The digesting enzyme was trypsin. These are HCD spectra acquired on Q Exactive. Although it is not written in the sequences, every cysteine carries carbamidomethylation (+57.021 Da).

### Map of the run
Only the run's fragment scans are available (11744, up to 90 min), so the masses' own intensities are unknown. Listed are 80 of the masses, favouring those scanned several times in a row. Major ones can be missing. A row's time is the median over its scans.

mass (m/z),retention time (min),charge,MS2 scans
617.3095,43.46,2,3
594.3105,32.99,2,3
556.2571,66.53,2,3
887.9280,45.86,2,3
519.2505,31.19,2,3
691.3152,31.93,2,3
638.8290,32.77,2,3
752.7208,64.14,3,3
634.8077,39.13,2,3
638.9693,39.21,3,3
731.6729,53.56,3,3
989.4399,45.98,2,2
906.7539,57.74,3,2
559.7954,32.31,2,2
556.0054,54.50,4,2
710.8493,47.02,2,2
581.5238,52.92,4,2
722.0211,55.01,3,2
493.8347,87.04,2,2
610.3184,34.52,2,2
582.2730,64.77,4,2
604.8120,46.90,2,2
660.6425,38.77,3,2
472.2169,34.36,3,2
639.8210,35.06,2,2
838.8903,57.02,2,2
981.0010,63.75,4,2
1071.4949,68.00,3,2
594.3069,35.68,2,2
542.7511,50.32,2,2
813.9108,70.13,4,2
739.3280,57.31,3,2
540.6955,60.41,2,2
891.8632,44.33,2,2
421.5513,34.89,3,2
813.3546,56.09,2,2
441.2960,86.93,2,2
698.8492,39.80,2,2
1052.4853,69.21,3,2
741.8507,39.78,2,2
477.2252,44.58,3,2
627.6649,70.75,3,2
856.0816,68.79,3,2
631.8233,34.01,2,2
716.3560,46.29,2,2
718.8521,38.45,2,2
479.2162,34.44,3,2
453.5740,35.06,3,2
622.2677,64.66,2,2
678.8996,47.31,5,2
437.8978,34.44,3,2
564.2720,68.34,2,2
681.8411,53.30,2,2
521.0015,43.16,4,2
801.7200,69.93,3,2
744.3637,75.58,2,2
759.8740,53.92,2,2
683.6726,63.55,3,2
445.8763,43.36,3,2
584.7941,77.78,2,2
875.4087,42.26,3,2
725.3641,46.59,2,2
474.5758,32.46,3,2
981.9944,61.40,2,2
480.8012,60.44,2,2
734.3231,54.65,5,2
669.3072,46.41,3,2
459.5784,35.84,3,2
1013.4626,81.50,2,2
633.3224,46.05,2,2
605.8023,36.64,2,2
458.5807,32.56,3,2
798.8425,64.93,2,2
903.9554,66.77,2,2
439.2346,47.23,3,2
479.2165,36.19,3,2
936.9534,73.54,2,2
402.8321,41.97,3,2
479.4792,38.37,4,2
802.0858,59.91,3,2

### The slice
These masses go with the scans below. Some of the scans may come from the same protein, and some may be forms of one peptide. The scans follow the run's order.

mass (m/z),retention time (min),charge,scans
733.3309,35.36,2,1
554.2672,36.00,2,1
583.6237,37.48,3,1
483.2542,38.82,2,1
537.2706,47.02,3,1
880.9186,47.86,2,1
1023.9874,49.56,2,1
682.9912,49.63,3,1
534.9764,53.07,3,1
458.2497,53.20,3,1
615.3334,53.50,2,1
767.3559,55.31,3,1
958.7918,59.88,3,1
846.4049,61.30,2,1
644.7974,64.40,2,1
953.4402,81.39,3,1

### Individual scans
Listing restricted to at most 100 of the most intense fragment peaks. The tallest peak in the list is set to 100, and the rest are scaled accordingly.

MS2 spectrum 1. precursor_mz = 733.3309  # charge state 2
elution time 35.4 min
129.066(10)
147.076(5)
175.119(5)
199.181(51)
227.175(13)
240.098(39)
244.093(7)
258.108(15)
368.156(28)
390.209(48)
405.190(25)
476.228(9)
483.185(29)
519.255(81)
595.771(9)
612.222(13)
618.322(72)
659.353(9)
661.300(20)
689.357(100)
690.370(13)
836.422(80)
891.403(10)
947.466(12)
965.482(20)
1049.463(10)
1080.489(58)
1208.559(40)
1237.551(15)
Shortlist:
- EQQDEFAVESQR (confident, 99%)
Assignments:
175.119	y_1
240.098	b_2-H2O
244.093	internal-QD
258.108	b_2
368.156	b_3-H2O
390.209	y_3
483.185	b_4-H2O
519.255	y_4
595.771	y_10-H2O++
612.222	b_5-H2O
618.322	y_5
689.357	y_6
836.422	y_7
947.466	y_8-H2O
965.482	y_8
1080.489	y_9
1208.559	y_10

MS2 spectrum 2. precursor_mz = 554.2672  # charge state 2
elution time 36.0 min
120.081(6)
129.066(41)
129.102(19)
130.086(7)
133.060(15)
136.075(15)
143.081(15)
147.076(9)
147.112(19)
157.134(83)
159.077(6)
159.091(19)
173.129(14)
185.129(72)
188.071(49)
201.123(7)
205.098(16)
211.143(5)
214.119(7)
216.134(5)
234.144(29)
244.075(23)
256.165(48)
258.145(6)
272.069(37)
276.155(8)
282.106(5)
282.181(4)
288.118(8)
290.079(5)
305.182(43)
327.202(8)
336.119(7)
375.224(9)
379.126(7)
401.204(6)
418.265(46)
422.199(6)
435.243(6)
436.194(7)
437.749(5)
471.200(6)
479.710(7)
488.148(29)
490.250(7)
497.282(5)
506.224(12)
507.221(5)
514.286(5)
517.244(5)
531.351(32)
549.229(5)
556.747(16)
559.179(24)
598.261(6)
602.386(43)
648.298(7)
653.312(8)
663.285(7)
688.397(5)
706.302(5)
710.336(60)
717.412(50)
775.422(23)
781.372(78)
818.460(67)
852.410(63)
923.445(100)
Shortlist:
- ECTDALLASK (fairly confident, 90%)
Assignments:
129.102	y_1-H2O
130.086	y_1-NH3
147.112	y_1
216.134	y_2-H2O
234.144	y_2
272.069	b_2-H2O
288.118	internal-TDA
290.079	b_2
305.182	y_3
401.204	internal-TDAL
418.265	y_4
488.148	b_4-H2O
531.351	y_5
559.179	b_5-H2O
602.386	y_6
717.412	y_7
818.460	y_8
Likely also present: ALAAAGYDVEK (2+, m/z 554.29): b_2 185.129, b_3 256.165, y_2 276.155, b_4 327.202, y_3 375.224, y_4 490.250, y_5 653.312, y_6 710.336, y_7 781.372, y_8 852.410, y_9 923.445

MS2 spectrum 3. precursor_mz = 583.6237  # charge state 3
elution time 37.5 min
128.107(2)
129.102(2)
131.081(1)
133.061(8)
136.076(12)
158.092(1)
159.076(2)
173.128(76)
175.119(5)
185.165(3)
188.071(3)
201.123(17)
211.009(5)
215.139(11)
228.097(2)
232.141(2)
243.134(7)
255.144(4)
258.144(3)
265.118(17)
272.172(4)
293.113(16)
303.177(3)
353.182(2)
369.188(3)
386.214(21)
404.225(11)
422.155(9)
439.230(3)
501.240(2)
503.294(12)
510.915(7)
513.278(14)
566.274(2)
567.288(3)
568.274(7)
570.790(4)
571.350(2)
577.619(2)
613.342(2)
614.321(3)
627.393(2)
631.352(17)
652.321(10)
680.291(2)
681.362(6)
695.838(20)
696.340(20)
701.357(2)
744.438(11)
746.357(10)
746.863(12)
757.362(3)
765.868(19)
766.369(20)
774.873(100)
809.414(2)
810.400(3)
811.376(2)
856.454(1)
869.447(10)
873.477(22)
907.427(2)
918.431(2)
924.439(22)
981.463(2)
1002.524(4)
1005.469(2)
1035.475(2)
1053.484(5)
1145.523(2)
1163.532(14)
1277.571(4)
Shortlist:
- SLGTSYDRPASLDNPR (confident, 99%)
Assignments:
131.081	internal-GT-CO
136.076	imm(Y)
158.092	y_1-NH3
159.076	internal-GT
173.128	a_2
175.119	y_1
201.123	b_2
255.144	y_2-NH3
258.144	b_3
272.172	y_2
369.188	y_3-NH3
386.214	y_3
501.240	y_4
513.278	y_9++
568.274	b_11++
570.790	y_10++
577.619	precursor-H2O+++
614.321	y_5
652.321	y_11++
695.838	y_12++
696.340	y_12++ isotope
701.357	y_6
746.357	y_13++
746.863	y_13++ isotope
765.868	y_14-H2O++
766.369	y_14-H2O++ isotope
774.873	y_14++
869.447	y_8

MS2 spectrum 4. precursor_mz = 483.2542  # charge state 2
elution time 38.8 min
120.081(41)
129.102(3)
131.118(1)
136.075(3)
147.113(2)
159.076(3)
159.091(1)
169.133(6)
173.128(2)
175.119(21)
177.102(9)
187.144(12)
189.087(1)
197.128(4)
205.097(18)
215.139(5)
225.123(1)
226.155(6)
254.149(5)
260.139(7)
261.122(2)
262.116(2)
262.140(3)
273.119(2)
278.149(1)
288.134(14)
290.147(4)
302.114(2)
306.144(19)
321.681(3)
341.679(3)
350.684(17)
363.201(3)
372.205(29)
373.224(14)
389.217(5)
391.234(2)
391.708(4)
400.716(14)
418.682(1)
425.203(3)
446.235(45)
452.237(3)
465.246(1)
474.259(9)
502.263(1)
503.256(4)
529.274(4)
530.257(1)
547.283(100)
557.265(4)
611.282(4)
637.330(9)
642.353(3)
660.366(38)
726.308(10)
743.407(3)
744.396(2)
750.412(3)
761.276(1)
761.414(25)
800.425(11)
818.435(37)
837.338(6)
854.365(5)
Shortlist:
- FGTLTGVDR (confident, 99%)
Assignments:
120.081	imm(F)
159.076	internal-GT
175.119	y_1
177.102	a_2
187.144	internal-TL-CO
197.128	internal-TL-H2O
205.097	b_2
215.139	internal-TL
273.119	y_2-NH3
278.149	a_3
288.134	b_3-H2O
290.147	y_2
306.144	b_3
321.681	y_6-H2O++
372.205	y_7-H2O++
389.217	y_3
400.716	y_8-H2O++
446.235	y_4
502.263	b_5-H2O
529.274	y_5-H2O
530.257	y_5-NH3
547.283	y_5
642.353	y_6-H2O
660.366	y_6
743.407	y_7-H2O
761.414	y_7
800.425	y_8-H2O
818.435	y_8

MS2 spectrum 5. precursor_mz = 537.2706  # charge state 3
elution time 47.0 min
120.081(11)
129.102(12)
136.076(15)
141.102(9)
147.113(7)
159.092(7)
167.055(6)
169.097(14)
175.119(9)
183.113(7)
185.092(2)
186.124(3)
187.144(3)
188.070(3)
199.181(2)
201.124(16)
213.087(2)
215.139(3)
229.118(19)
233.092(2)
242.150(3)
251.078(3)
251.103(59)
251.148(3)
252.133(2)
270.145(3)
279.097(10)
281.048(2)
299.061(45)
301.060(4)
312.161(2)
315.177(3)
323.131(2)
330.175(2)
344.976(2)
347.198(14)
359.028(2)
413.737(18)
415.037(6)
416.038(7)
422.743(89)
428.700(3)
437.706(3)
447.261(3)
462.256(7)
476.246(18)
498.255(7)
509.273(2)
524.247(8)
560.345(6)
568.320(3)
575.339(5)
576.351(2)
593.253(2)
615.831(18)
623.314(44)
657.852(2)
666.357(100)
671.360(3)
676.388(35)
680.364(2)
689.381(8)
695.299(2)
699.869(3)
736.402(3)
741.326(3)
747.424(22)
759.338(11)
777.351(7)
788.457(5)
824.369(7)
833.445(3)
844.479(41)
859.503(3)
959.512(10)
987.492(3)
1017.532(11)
Shortlist:
- DYTGRPSPIFEATR (confident, 99%)
Assignments:
120.081	imm(F)
136.076	imm(Y)
175.119	y_1
185.092	internal-PS
251.103	a_2
279.097	b_2
312.161	y_5++
315.177	internal-TGR
330.175	y_3-NH3
428.700	b_8-H2O++
437.706	b_8++
476.246	y_4
509.273	y_9++
615.831	y_11++
623.314	y_5
666.357	y_12++
736.402	y_6
759.338	b_7-H2O
777.351	b_7
833.445	y_7
987.492	b_9
1017.532	y_9
Likely also present: IDPATIDSLK (2+, m/z 536.80): y_1 147.113, b_2 229.118, y_4 462.256, b_5 498.255, y_5 575.339, y_6 676.388, y_7 747.424, y_8 844.479

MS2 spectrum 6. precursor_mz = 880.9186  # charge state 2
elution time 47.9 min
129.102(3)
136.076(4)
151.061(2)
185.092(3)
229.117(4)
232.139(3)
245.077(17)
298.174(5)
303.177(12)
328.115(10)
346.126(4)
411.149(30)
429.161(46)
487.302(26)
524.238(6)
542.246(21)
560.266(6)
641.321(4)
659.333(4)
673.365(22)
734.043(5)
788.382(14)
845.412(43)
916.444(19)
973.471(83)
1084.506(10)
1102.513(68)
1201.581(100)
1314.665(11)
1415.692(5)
Shortlist:
- DETTIVEGAGDADAIAGR (confident, 99%)
Assignments:
229.117	internal-VE
232.139	y_2
245.077	b_2
303.177	y_3
328.115	b_3-H2O
346.126	b_3
429.161	b_4-H2O
487.302	y_5
542.246	b_5-H2O
560.266	b_5
641.321	b_6-H2O
659.333	b_6
673.365	y_7
788.382	b_7
845.412	y_9
916.444	b_9
973.471	y_11
1084.506	y_12-H2O
1102.513	y_12
1201.581	y_13
1314.665	y_14
1415.692	y_15

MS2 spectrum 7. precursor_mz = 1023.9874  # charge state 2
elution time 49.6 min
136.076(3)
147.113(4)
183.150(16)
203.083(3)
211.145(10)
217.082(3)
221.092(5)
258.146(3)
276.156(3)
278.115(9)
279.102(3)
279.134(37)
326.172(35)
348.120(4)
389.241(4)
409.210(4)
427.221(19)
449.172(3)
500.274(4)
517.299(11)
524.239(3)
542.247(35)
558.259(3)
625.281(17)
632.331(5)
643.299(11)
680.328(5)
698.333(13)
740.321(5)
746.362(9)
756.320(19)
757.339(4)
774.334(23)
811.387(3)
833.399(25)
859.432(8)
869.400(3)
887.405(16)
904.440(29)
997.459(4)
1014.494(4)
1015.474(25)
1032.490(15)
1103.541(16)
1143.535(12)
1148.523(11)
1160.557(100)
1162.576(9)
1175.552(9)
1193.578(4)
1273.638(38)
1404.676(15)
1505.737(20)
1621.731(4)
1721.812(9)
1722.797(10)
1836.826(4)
Shortlist:
- PLDTDTMIGAQASNDQLEK (confident, 99%)
Assignments:
147.113	y_1
183.150	a_2
211.145	b_2
217.082	internal-DT
258.146	y_2-H2O
276.156	y_2
326.172	b_3
348.120	internal-DTM
389.241	y_3
409.210	b_4-H2O
427.221	b_4
449.172	internal-TDTM
500.274	y_4-NH3
517.299	y_4
524.239	b_5-H2O
542.247	b_5
625.281	b_6-H2O
632.331	y_5
643.299	b_6
746.362	y_6
756.320	b_7-H2O
774.334	b_7
833.399	y_7
869.400	b_8-H2O
887.405	b_8
904.440	y_8
997.459	b_10-H2O
1014.494	y_9-H2O
1015.474	b_10
1032.490	y_9
1103.541	y_10
1143.535	b_11
1160.557	y_11
1273.638	y_12
1404.676	y_13
1505.737	y_14
1721.812	y_16
1836.826	y_17

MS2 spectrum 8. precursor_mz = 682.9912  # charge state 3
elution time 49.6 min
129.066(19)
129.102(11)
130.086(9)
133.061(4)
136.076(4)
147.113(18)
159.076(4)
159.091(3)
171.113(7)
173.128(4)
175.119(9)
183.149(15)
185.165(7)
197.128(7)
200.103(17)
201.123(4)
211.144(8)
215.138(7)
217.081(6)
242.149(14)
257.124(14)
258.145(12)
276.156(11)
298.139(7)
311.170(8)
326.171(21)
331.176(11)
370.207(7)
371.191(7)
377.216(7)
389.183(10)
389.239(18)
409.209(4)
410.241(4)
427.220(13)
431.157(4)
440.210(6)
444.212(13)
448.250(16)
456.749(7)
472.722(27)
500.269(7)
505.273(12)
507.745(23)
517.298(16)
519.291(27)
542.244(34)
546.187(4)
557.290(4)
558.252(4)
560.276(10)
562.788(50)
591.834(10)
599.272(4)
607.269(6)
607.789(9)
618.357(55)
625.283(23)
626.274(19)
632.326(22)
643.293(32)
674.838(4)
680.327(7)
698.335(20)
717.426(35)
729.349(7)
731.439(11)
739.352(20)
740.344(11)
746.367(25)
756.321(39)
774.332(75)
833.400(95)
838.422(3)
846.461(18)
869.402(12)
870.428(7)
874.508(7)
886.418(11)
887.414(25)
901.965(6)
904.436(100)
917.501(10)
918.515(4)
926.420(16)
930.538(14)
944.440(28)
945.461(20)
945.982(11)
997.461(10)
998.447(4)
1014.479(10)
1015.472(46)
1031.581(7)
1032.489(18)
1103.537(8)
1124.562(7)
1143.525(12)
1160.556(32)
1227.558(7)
Same neutral mass as scan 7, in a different charge state and at about the same time. Recurring here: that scan's y_4, y_5, y_6, y_7, y_8, y_9, y_10 and y_11.
Shortlist:
- PLDTDTMIGAQASNDQLEK (confident, 99%)
Assignments:
129.066	internal-GA
129.102	y_1-H2O
130.086	y_1-NH3
147.113	y_1
159.076	internal-AS
171.113	internal-IG
183.149	a_2
200.103	internal-AQ
211.144	b_2
217.081	internal-DT
242.149	internal-QL
257.124	internal-GAQ
258.145	y_2-H2O
276.156	y_2
326.171	b_3
370.207	internal-IGAQ
371.191	internal-QLE
389.239	y_3
409.209	b_4-H2O
427.220	b_4
444.212	y_8-NH3++
500.269	y_4-NH3
507.745	y_9-H2O++
517.298	y_4
542.244	b_5
625.283	b_6-H2O
632.326	y_5
643.293	b_6
746.367	y_6
756.321	b_7-H2O
774.332	b_7
833.400	y_7
869.402	b_8-H2O
886.418	y_8-H2O
887.414	b_8
904.436	y_8
926.420	b_9-H2O
944.440	b_9
997.461	b_10-H2O
1014.479	y_9-H2O
1015.472	b_10
1032.489	y_9
1103.537	y_10
1143.525	b_11
1160.556	y_11

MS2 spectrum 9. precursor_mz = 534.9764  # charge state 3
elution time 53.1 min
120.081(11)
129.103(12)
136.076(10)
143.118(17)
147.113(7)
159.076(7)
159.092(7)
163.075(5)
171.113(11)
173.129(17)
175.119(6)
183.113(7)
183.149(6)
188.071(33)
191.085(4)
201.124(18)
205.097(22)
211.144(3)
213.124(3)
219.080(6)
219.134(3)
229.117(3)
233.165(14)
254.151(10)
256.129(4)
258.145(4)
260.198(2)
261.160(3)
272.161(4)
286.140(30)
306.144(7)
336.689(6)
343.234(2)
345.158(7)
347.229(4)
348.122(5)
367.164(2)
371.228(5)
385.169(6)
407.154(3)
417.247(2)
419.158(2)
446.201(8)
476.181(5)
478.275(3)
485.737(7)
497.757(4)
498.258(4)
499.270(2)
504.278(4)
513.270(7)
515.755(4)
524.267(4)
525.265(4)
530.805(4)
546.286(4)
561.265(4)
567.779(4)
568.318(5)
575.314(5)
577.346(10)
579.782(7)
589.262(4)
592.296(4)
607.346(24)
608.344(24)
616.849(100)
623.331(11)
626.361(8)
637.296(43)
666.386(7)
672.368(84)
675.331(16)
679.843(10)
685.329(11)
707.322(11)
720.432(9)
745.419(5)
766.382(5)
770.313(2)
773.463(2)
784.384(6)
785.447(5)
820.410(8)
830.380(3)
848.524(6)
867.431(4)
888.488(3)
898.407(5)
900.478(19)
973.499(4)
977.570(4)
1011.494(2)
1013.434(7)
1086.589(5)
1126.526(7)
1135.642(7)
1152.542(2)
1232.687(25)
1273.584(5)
Shortlist:
- LSAVPGTEKLPYSLK (confident, 99%)
Assignments:
129.103	y_1-H2O
136.076	imm(Y)
143.118	internal-AV-CO
147.113	y_1
159.076	internal-SA
171.113	internal-AV
173.129	a_2
183.113	b_2-H2O
183.149	internal-LP-CO
201.124	b_2
211.144	internal-LP
254.151	b_3-H2O
256.129	internal-PGT
258.145	internal-EK
260.198	y_2
272.161	b_3
343.234	a_4
347.229	y_3
371.228	b_4
385.169	internal-PGTE
513.270	internal-PGTEK
530.805	y_9-H2O++
568.318	y_10++
607.346	y_5
608.344	b_7-H2O
616.849	y_11++
626.361	b_7
666.386	y_12++
672.368	b_13++
720.432	y_6
745.419	y_14++
848.524	y_7
977.570	y_8
1135.642	y_10
1232.687	y_11
Likely also present: HTIFGEVLDDDSKK (3+, m/z 535.27): b_4 499.270, y_5 592.296, b_6 685.329, y_6 707.322, y_7 820.410

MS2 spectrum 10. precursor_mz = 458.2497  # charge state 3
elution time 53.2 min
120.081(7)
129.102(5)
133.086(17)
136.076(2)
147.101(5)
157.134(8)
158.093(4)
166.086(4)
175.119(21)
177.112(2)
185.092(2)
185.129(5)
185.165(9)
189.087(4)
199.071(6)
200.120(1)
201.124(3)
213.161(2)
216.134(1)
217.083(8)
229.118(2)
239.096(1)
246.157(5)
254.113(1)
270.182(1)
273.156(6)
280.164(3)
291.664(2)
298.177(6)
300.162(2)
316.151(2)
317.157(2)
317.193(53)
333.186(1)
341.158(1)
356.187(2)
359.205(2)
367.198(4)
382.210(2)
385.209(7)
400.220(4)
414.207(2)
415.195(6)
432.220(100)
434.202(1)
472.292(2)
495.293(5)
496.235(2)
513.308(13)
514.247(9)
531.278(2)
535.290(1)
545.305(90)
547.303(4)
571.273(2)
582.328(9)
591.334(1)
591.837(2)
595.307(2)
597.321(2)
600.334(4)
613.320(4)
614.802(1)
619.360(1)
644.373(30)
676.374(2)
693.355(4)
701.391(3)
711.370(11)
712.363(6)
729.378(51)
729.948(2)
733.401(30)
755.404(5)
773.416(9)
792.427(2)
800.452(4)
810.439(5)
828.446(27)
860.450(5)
Shortlist:
- KSPSISEVIDAAR (fairly confident, 90%)
Assignments:
158.093	y_1-NH3
175.119	y_1
185.092	internal-SP
185.165	internal-VI-CO
189.087	internal-SE-CO
199.071	internal-SE-H2O
201.124	internal-SI
213.161	internal-VI
216.134	b_2
217.083	internal-SE
229.118	internal-EV
246.157	y_2
273.156	y_5++
280.164	internal-PSI-H2O
291.664	b_6-H2O++
298.177	internal-PSI
316.151	internal-SEV
317.193	y_3
356.187	b_7-H2O++
382.210	b_4-H2O
385.209	internal-SPSI
400.220	b_4
414.207	y_4-H2O
415.195	y_4-NH3
432.220	y_4
495.293	b_5-H2O
513.308	b_5
545.305	y_5
582.328	b_6-H2O
600.334	b_6
613.320	internal-PSISEV
644.373	y_6
711.370	b_7-H2O
729.378	b_7
755.404	y_7-H2O
773.416	y_7
800.452	a_8
810.439	b_8-H2O
828.446	b_8
860.450	y_8

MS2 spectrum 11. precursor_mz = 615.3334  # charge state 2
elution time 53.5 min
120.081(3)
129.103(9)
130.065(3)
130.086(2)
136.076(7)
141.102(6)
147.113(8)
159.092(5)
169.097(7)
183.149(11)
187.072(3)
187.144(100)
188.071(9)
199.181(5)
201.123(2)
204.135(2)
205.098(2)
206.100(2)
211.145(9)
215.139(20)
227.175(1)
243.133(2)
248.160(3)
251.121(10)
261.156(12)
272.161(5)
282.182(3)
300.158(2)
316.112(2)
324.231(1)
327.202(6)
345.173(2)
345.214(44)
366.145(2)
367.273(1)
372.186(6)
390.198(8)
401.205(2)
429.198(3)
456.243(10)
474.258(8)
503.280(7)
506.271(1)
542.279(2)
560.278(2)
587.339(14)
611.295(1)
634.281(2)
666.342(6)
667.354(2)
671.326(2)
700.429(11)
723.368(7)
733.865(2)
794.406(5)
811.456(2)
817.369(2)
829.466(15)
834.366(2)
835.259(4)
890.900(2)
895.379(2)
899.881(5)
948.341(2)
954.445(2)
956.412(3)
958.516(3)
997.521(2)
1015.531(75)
Shortlist:
- TLGEELLEPTK (confident, 99%)
Assignments:
129.103	y_1-H2O
130.086	y_1-NH3
147.113	y_1
187.072	internal-GE
187.144	a_2
199.181	internal-LL-CO
215.139	b_2
227.175	internal-LL
243.133	internal-EL
248.160	y_2
272.161	b_3
300.158	internal-LGE
316.112	internal-GEE
327.202	y_3-H2O
345.214	y_3
401.205	b_4
429.198	internal-LGEE
456.243	y_4-H2O
474.258	y_4
587.339	y_5
700.429	y_6
811.456	y_7-H2O
829.466	y_7
958.516	y_8
997.521	y_9-H2O
1015.531	y_9

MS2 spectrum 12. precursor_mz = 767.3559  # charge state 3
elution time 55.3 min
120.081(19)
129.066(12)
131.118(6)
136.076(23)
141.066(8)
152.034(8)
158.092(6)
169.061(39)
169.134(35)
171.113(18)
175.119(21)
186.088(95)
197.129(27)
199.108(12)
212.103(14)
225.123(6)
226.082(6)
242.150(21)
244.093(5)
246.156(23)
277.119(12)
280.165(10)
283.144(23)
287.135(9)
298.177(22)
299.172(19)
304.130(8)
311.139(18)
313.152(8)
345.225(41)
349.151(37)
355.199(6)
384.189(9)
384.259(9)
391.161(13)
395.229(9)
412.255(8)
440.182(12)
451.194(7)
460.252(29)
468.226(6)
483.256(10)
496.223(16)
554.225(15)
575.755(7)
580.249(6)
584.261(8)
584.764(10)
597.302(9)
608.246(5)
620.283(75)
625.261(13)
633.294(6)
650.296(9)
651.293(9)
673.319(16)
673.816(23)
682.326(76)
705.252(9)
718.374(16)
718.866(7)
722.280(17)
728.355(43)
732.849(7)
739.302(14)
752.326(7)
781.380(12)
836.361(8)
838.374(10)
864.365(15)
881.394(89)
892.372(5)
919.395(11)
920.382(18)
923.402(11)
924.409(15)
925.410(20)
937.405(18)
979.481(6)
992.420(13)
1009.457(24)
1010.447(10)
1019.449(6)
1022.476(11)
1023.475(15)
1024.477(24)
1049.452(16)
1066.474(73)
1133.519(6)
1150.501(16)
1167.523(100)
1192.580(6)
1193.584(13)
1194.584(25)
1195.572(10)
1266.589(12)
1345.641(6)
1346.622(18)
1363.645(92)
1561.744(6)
Shortlist:
- GQYFENPTPVTGQNFCDVAR (fairly confident, 90%)
Assignments:
120.081	imm(F)
136.076	imm(Y)
158.092	a_2
169.061	b_2-NH3
169.134	internal-PV-CO
171.113	internal-VA
175.119	y_1
186.088	b_2
197.129	internal-PV
199.108	internal-PT
212.103	internal-NP
226.082	internal-EN-H2O
244.093	internal-EN
246.156	y_2
277.119	internal-FE
280.165	internal-TPV-H2O
283.144	internal-YF-CO
287.135	internal-TGQ
298.177	internal-TPV
311.139	internal-YF
313.152	internal-NPT
345.225	y_3
349.151	b_3
355.199	internal-PVTG
391.161	internal-FEN
395.229	internal-PTPV
440.182	internal-YFE
460.252	y_4
468.226	a_4
483.256	internal-PVTGQ
496.223	b_4
554.225	internal-YFEN
575.755	y_10-NH3++
584.261	y_10++
584.764	y_10++ isotope
597.302	internal-PVTGQN
620.283	y_5
625.261	b_5
673.319	y_12-H2O++
673.816	y_12-NH3++
682.326	y_12++
722.280	b_6-NH3
732.849	y_13++
739.302	b_6
781.380	y_14++
836.361	b_7
864.365	y_7-NH3
881.394	y_7
919.395	b_8-H2O
920.382	b_8-NH3
937.405	b_8
992.420	y_8-NH3
1009.457	y_8
1049.452	y_9-NH3
1066.474	y_9
1133.519	b_10
1150.501	y_10-NH3
1167.523	y_10
1266.589	y_11
1345.641	y_12-H2O
1346.622	y_12-NH3
1363.645	y_12
1561.744	y_14

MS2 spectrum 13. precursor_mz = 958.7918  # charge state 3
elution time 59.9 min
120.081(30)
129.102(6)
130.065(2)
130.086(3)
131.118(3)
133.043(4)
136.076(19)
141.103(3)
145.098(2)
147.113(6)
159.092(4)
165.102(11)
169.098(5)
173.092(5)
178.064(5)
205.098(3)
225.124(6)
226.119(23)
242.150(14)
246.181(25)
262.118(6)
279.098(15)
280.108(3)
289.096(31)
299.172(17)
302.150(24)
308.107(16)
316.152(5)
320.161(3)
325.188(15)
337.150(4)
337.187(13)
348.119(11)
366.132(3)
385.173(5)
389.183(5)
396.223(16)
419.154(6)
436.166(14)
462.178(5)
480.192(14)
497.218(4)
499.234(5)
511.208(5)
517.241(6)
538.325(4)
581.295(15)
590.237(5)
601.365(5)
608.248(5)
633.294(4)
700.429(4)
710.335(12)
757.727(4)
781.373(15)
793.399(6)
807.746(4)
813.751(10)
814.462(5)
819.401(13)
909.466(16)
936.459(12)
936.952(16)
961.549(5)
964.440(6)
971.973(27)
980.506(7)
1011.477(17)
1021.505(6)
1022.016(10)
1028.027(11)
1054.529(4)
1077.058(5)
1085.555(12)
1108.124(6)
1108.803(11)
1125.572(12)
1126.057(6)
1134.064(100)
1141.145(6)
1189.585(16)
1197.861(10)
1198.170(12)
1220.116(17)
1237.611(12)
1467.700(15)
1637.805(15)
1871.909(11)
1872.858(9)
Shortlist:
- ATFCQPQVASFGLTEEQAKAEGYDVK (confident, 99%)
Assignments:
120.081	imm(F)
129.102	y_1-H2O
130.086	y_1-NH3
133.043	imm(C(cam))
136.076	imm(Y)
145.098	a_2
147.113	y_1
173.092	b_2
205.098	internal-FG
226.119	internal-QP
246.181	y_2
279.098	internal-YD
289.096	internal-CQ
299.172	internal-QVA
302.150	b_3-H2O
308.107	internal-FC
320.161	b_3
325.188	internal-PQV
396.223	internal-PQVA
436.166	internal-FCQ
462.178	b_4-H2O
480.192	b_4
581.295	y_5
590.237	b_5-H2O
608.248	b_5
710.335	y_6
781.373	y_7
819.401	y_15++
909.466	y_8
936.459	y_17++
971.973	y_18++
980.506	y_9
1021.505	y_19++
1134.064	y_21++
1189.585	y_22-NH3++
1237.611	y_11
1467.700	y_13
1637.805	y_15
1871.909	y_17

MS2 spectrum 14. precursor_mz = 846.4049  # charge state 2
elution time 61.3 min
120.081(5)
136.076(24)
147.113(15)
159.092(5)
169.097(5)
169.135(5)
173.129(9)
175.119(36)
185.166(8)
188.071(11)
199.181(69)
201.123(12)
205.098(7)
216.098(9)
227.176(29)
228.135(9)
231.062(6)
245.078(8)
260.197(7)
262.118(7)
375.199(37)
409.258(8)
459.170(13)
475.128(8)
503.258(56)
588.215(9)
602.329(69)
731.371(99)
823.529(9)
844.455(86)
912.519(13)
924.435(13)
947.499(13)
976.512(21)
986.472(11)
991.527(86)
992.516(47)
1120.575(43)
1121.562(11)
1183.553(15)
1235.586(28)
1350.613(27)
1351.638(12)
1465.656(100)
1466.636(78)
Shortlist:
- ILDDDEFLEVQAER (fairly confident, 90%)
Assignments:
120.081	imm(F)
175.119	y_1
199.181	a_2
227.176	b_2
228.135	internal-VQ
231.062	internal-DD
245.078	internal-DE
375.199	y_3
459.170	internal-LDDD
503.258	y_4
602.329	y_5
731.371	y_6
844.455	y_7
991.527	y_8
1120.575	y_9
1235.586	y_10
1350.613	y_11
1465.656	y_12

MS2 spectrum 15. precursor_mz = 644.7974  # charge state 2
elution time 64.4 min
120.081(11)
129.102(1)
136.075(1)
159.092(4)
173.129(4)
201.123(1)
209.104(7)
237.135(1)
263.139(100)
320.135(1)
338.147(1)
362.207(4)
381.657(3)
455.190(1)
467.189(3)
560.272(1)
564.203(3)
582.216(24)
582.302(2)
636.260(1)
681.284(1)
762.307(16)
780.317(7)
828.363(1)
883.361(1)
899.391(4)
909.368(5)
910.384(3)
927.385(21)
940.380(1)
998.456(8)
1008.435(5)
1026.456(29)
Shortlist:
- HAEEDPTFVPF (confident, 99%)
Assignments:
120.081	imm(F)
209.104	b_2
263.139	y_2
320.135	b_3-H2O
338.147	b_3
362.207	y_3
381.657	b_7-H2O++
455.190	b_8-H2O++
467.189	b_4
564.203	b_5-H2O
582.216	b_5
762.307	b_7-H2O
780.317	b_7
899.391	a_8
909.368	b_8-H2O
927.385	b_8
998.456	a_9
1008.435	b_9-H2O
1026.456	b_9

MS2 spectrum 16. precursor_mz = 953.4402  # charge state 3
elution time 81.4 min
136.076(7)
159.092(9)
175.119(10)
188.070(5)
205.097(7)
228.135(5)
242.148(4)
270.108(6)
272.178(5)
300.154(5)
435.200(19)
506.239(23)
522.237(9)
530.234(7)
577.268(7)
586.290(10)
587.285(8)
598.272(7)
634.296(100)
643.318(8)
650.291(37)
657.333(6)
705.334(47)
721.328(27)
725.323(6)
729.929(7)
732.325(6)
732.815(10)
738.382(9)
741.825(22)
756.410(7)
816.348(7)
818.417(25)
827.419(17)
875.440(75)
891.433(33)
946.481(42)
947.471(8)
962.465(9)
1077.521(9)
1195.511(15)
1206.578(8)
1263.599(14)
Shortlist:
- VAYNEQM(ox)TELADTLGEMAGLAGAAMER (confident, 99%)
Assignments:
136.076	imm(Y)
175.119	y_1
242.148	internal-AGL
300.154	internal-LAD
435.200	y_3
506.239	y_4
577.268	b_5
634.296	y_6
705.334	b_6
818.417	y_8
875.440	y_9
946.481	y_10
1077.521	y_11
1195.511	b_10
1206.578	y_12
1263.599	y_13

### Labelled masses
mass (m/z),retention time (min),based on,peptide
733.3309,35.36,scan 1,EQQDEFAVESQR
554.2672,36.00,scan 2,ECTDALLASK
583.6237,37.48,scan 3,SLGTSYDRPASLDNPR
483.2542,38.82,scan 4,FGTLTGVDR
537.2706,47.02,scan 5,DYTGRPSPIFEATR
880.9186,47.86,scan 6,DETTIVEGAGDADAIAGR
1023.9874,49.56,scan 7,PLDTDTMIGAQASNDQLEK
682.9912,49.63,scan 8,PLDTDTMIGAQASNDQLEK
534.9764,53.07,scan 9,LSAVPGTEKLPYSLK
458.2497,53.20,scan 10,KSPSISEVIDAAR
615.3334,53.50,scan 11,TLGEELLEPTK
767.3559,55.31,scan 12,GQYFENPTPVTGQNFCDVAR
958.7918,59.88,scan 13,ATFCQPQVASFGLTEEQAKAEGYDVK
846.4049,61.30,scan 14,ILDDDEFLEVQAER
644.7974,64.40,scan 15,HAEEDPTFVPF
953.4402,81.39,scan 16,VAYNEQM(ox)TELADTLGEMAGLAGAAMER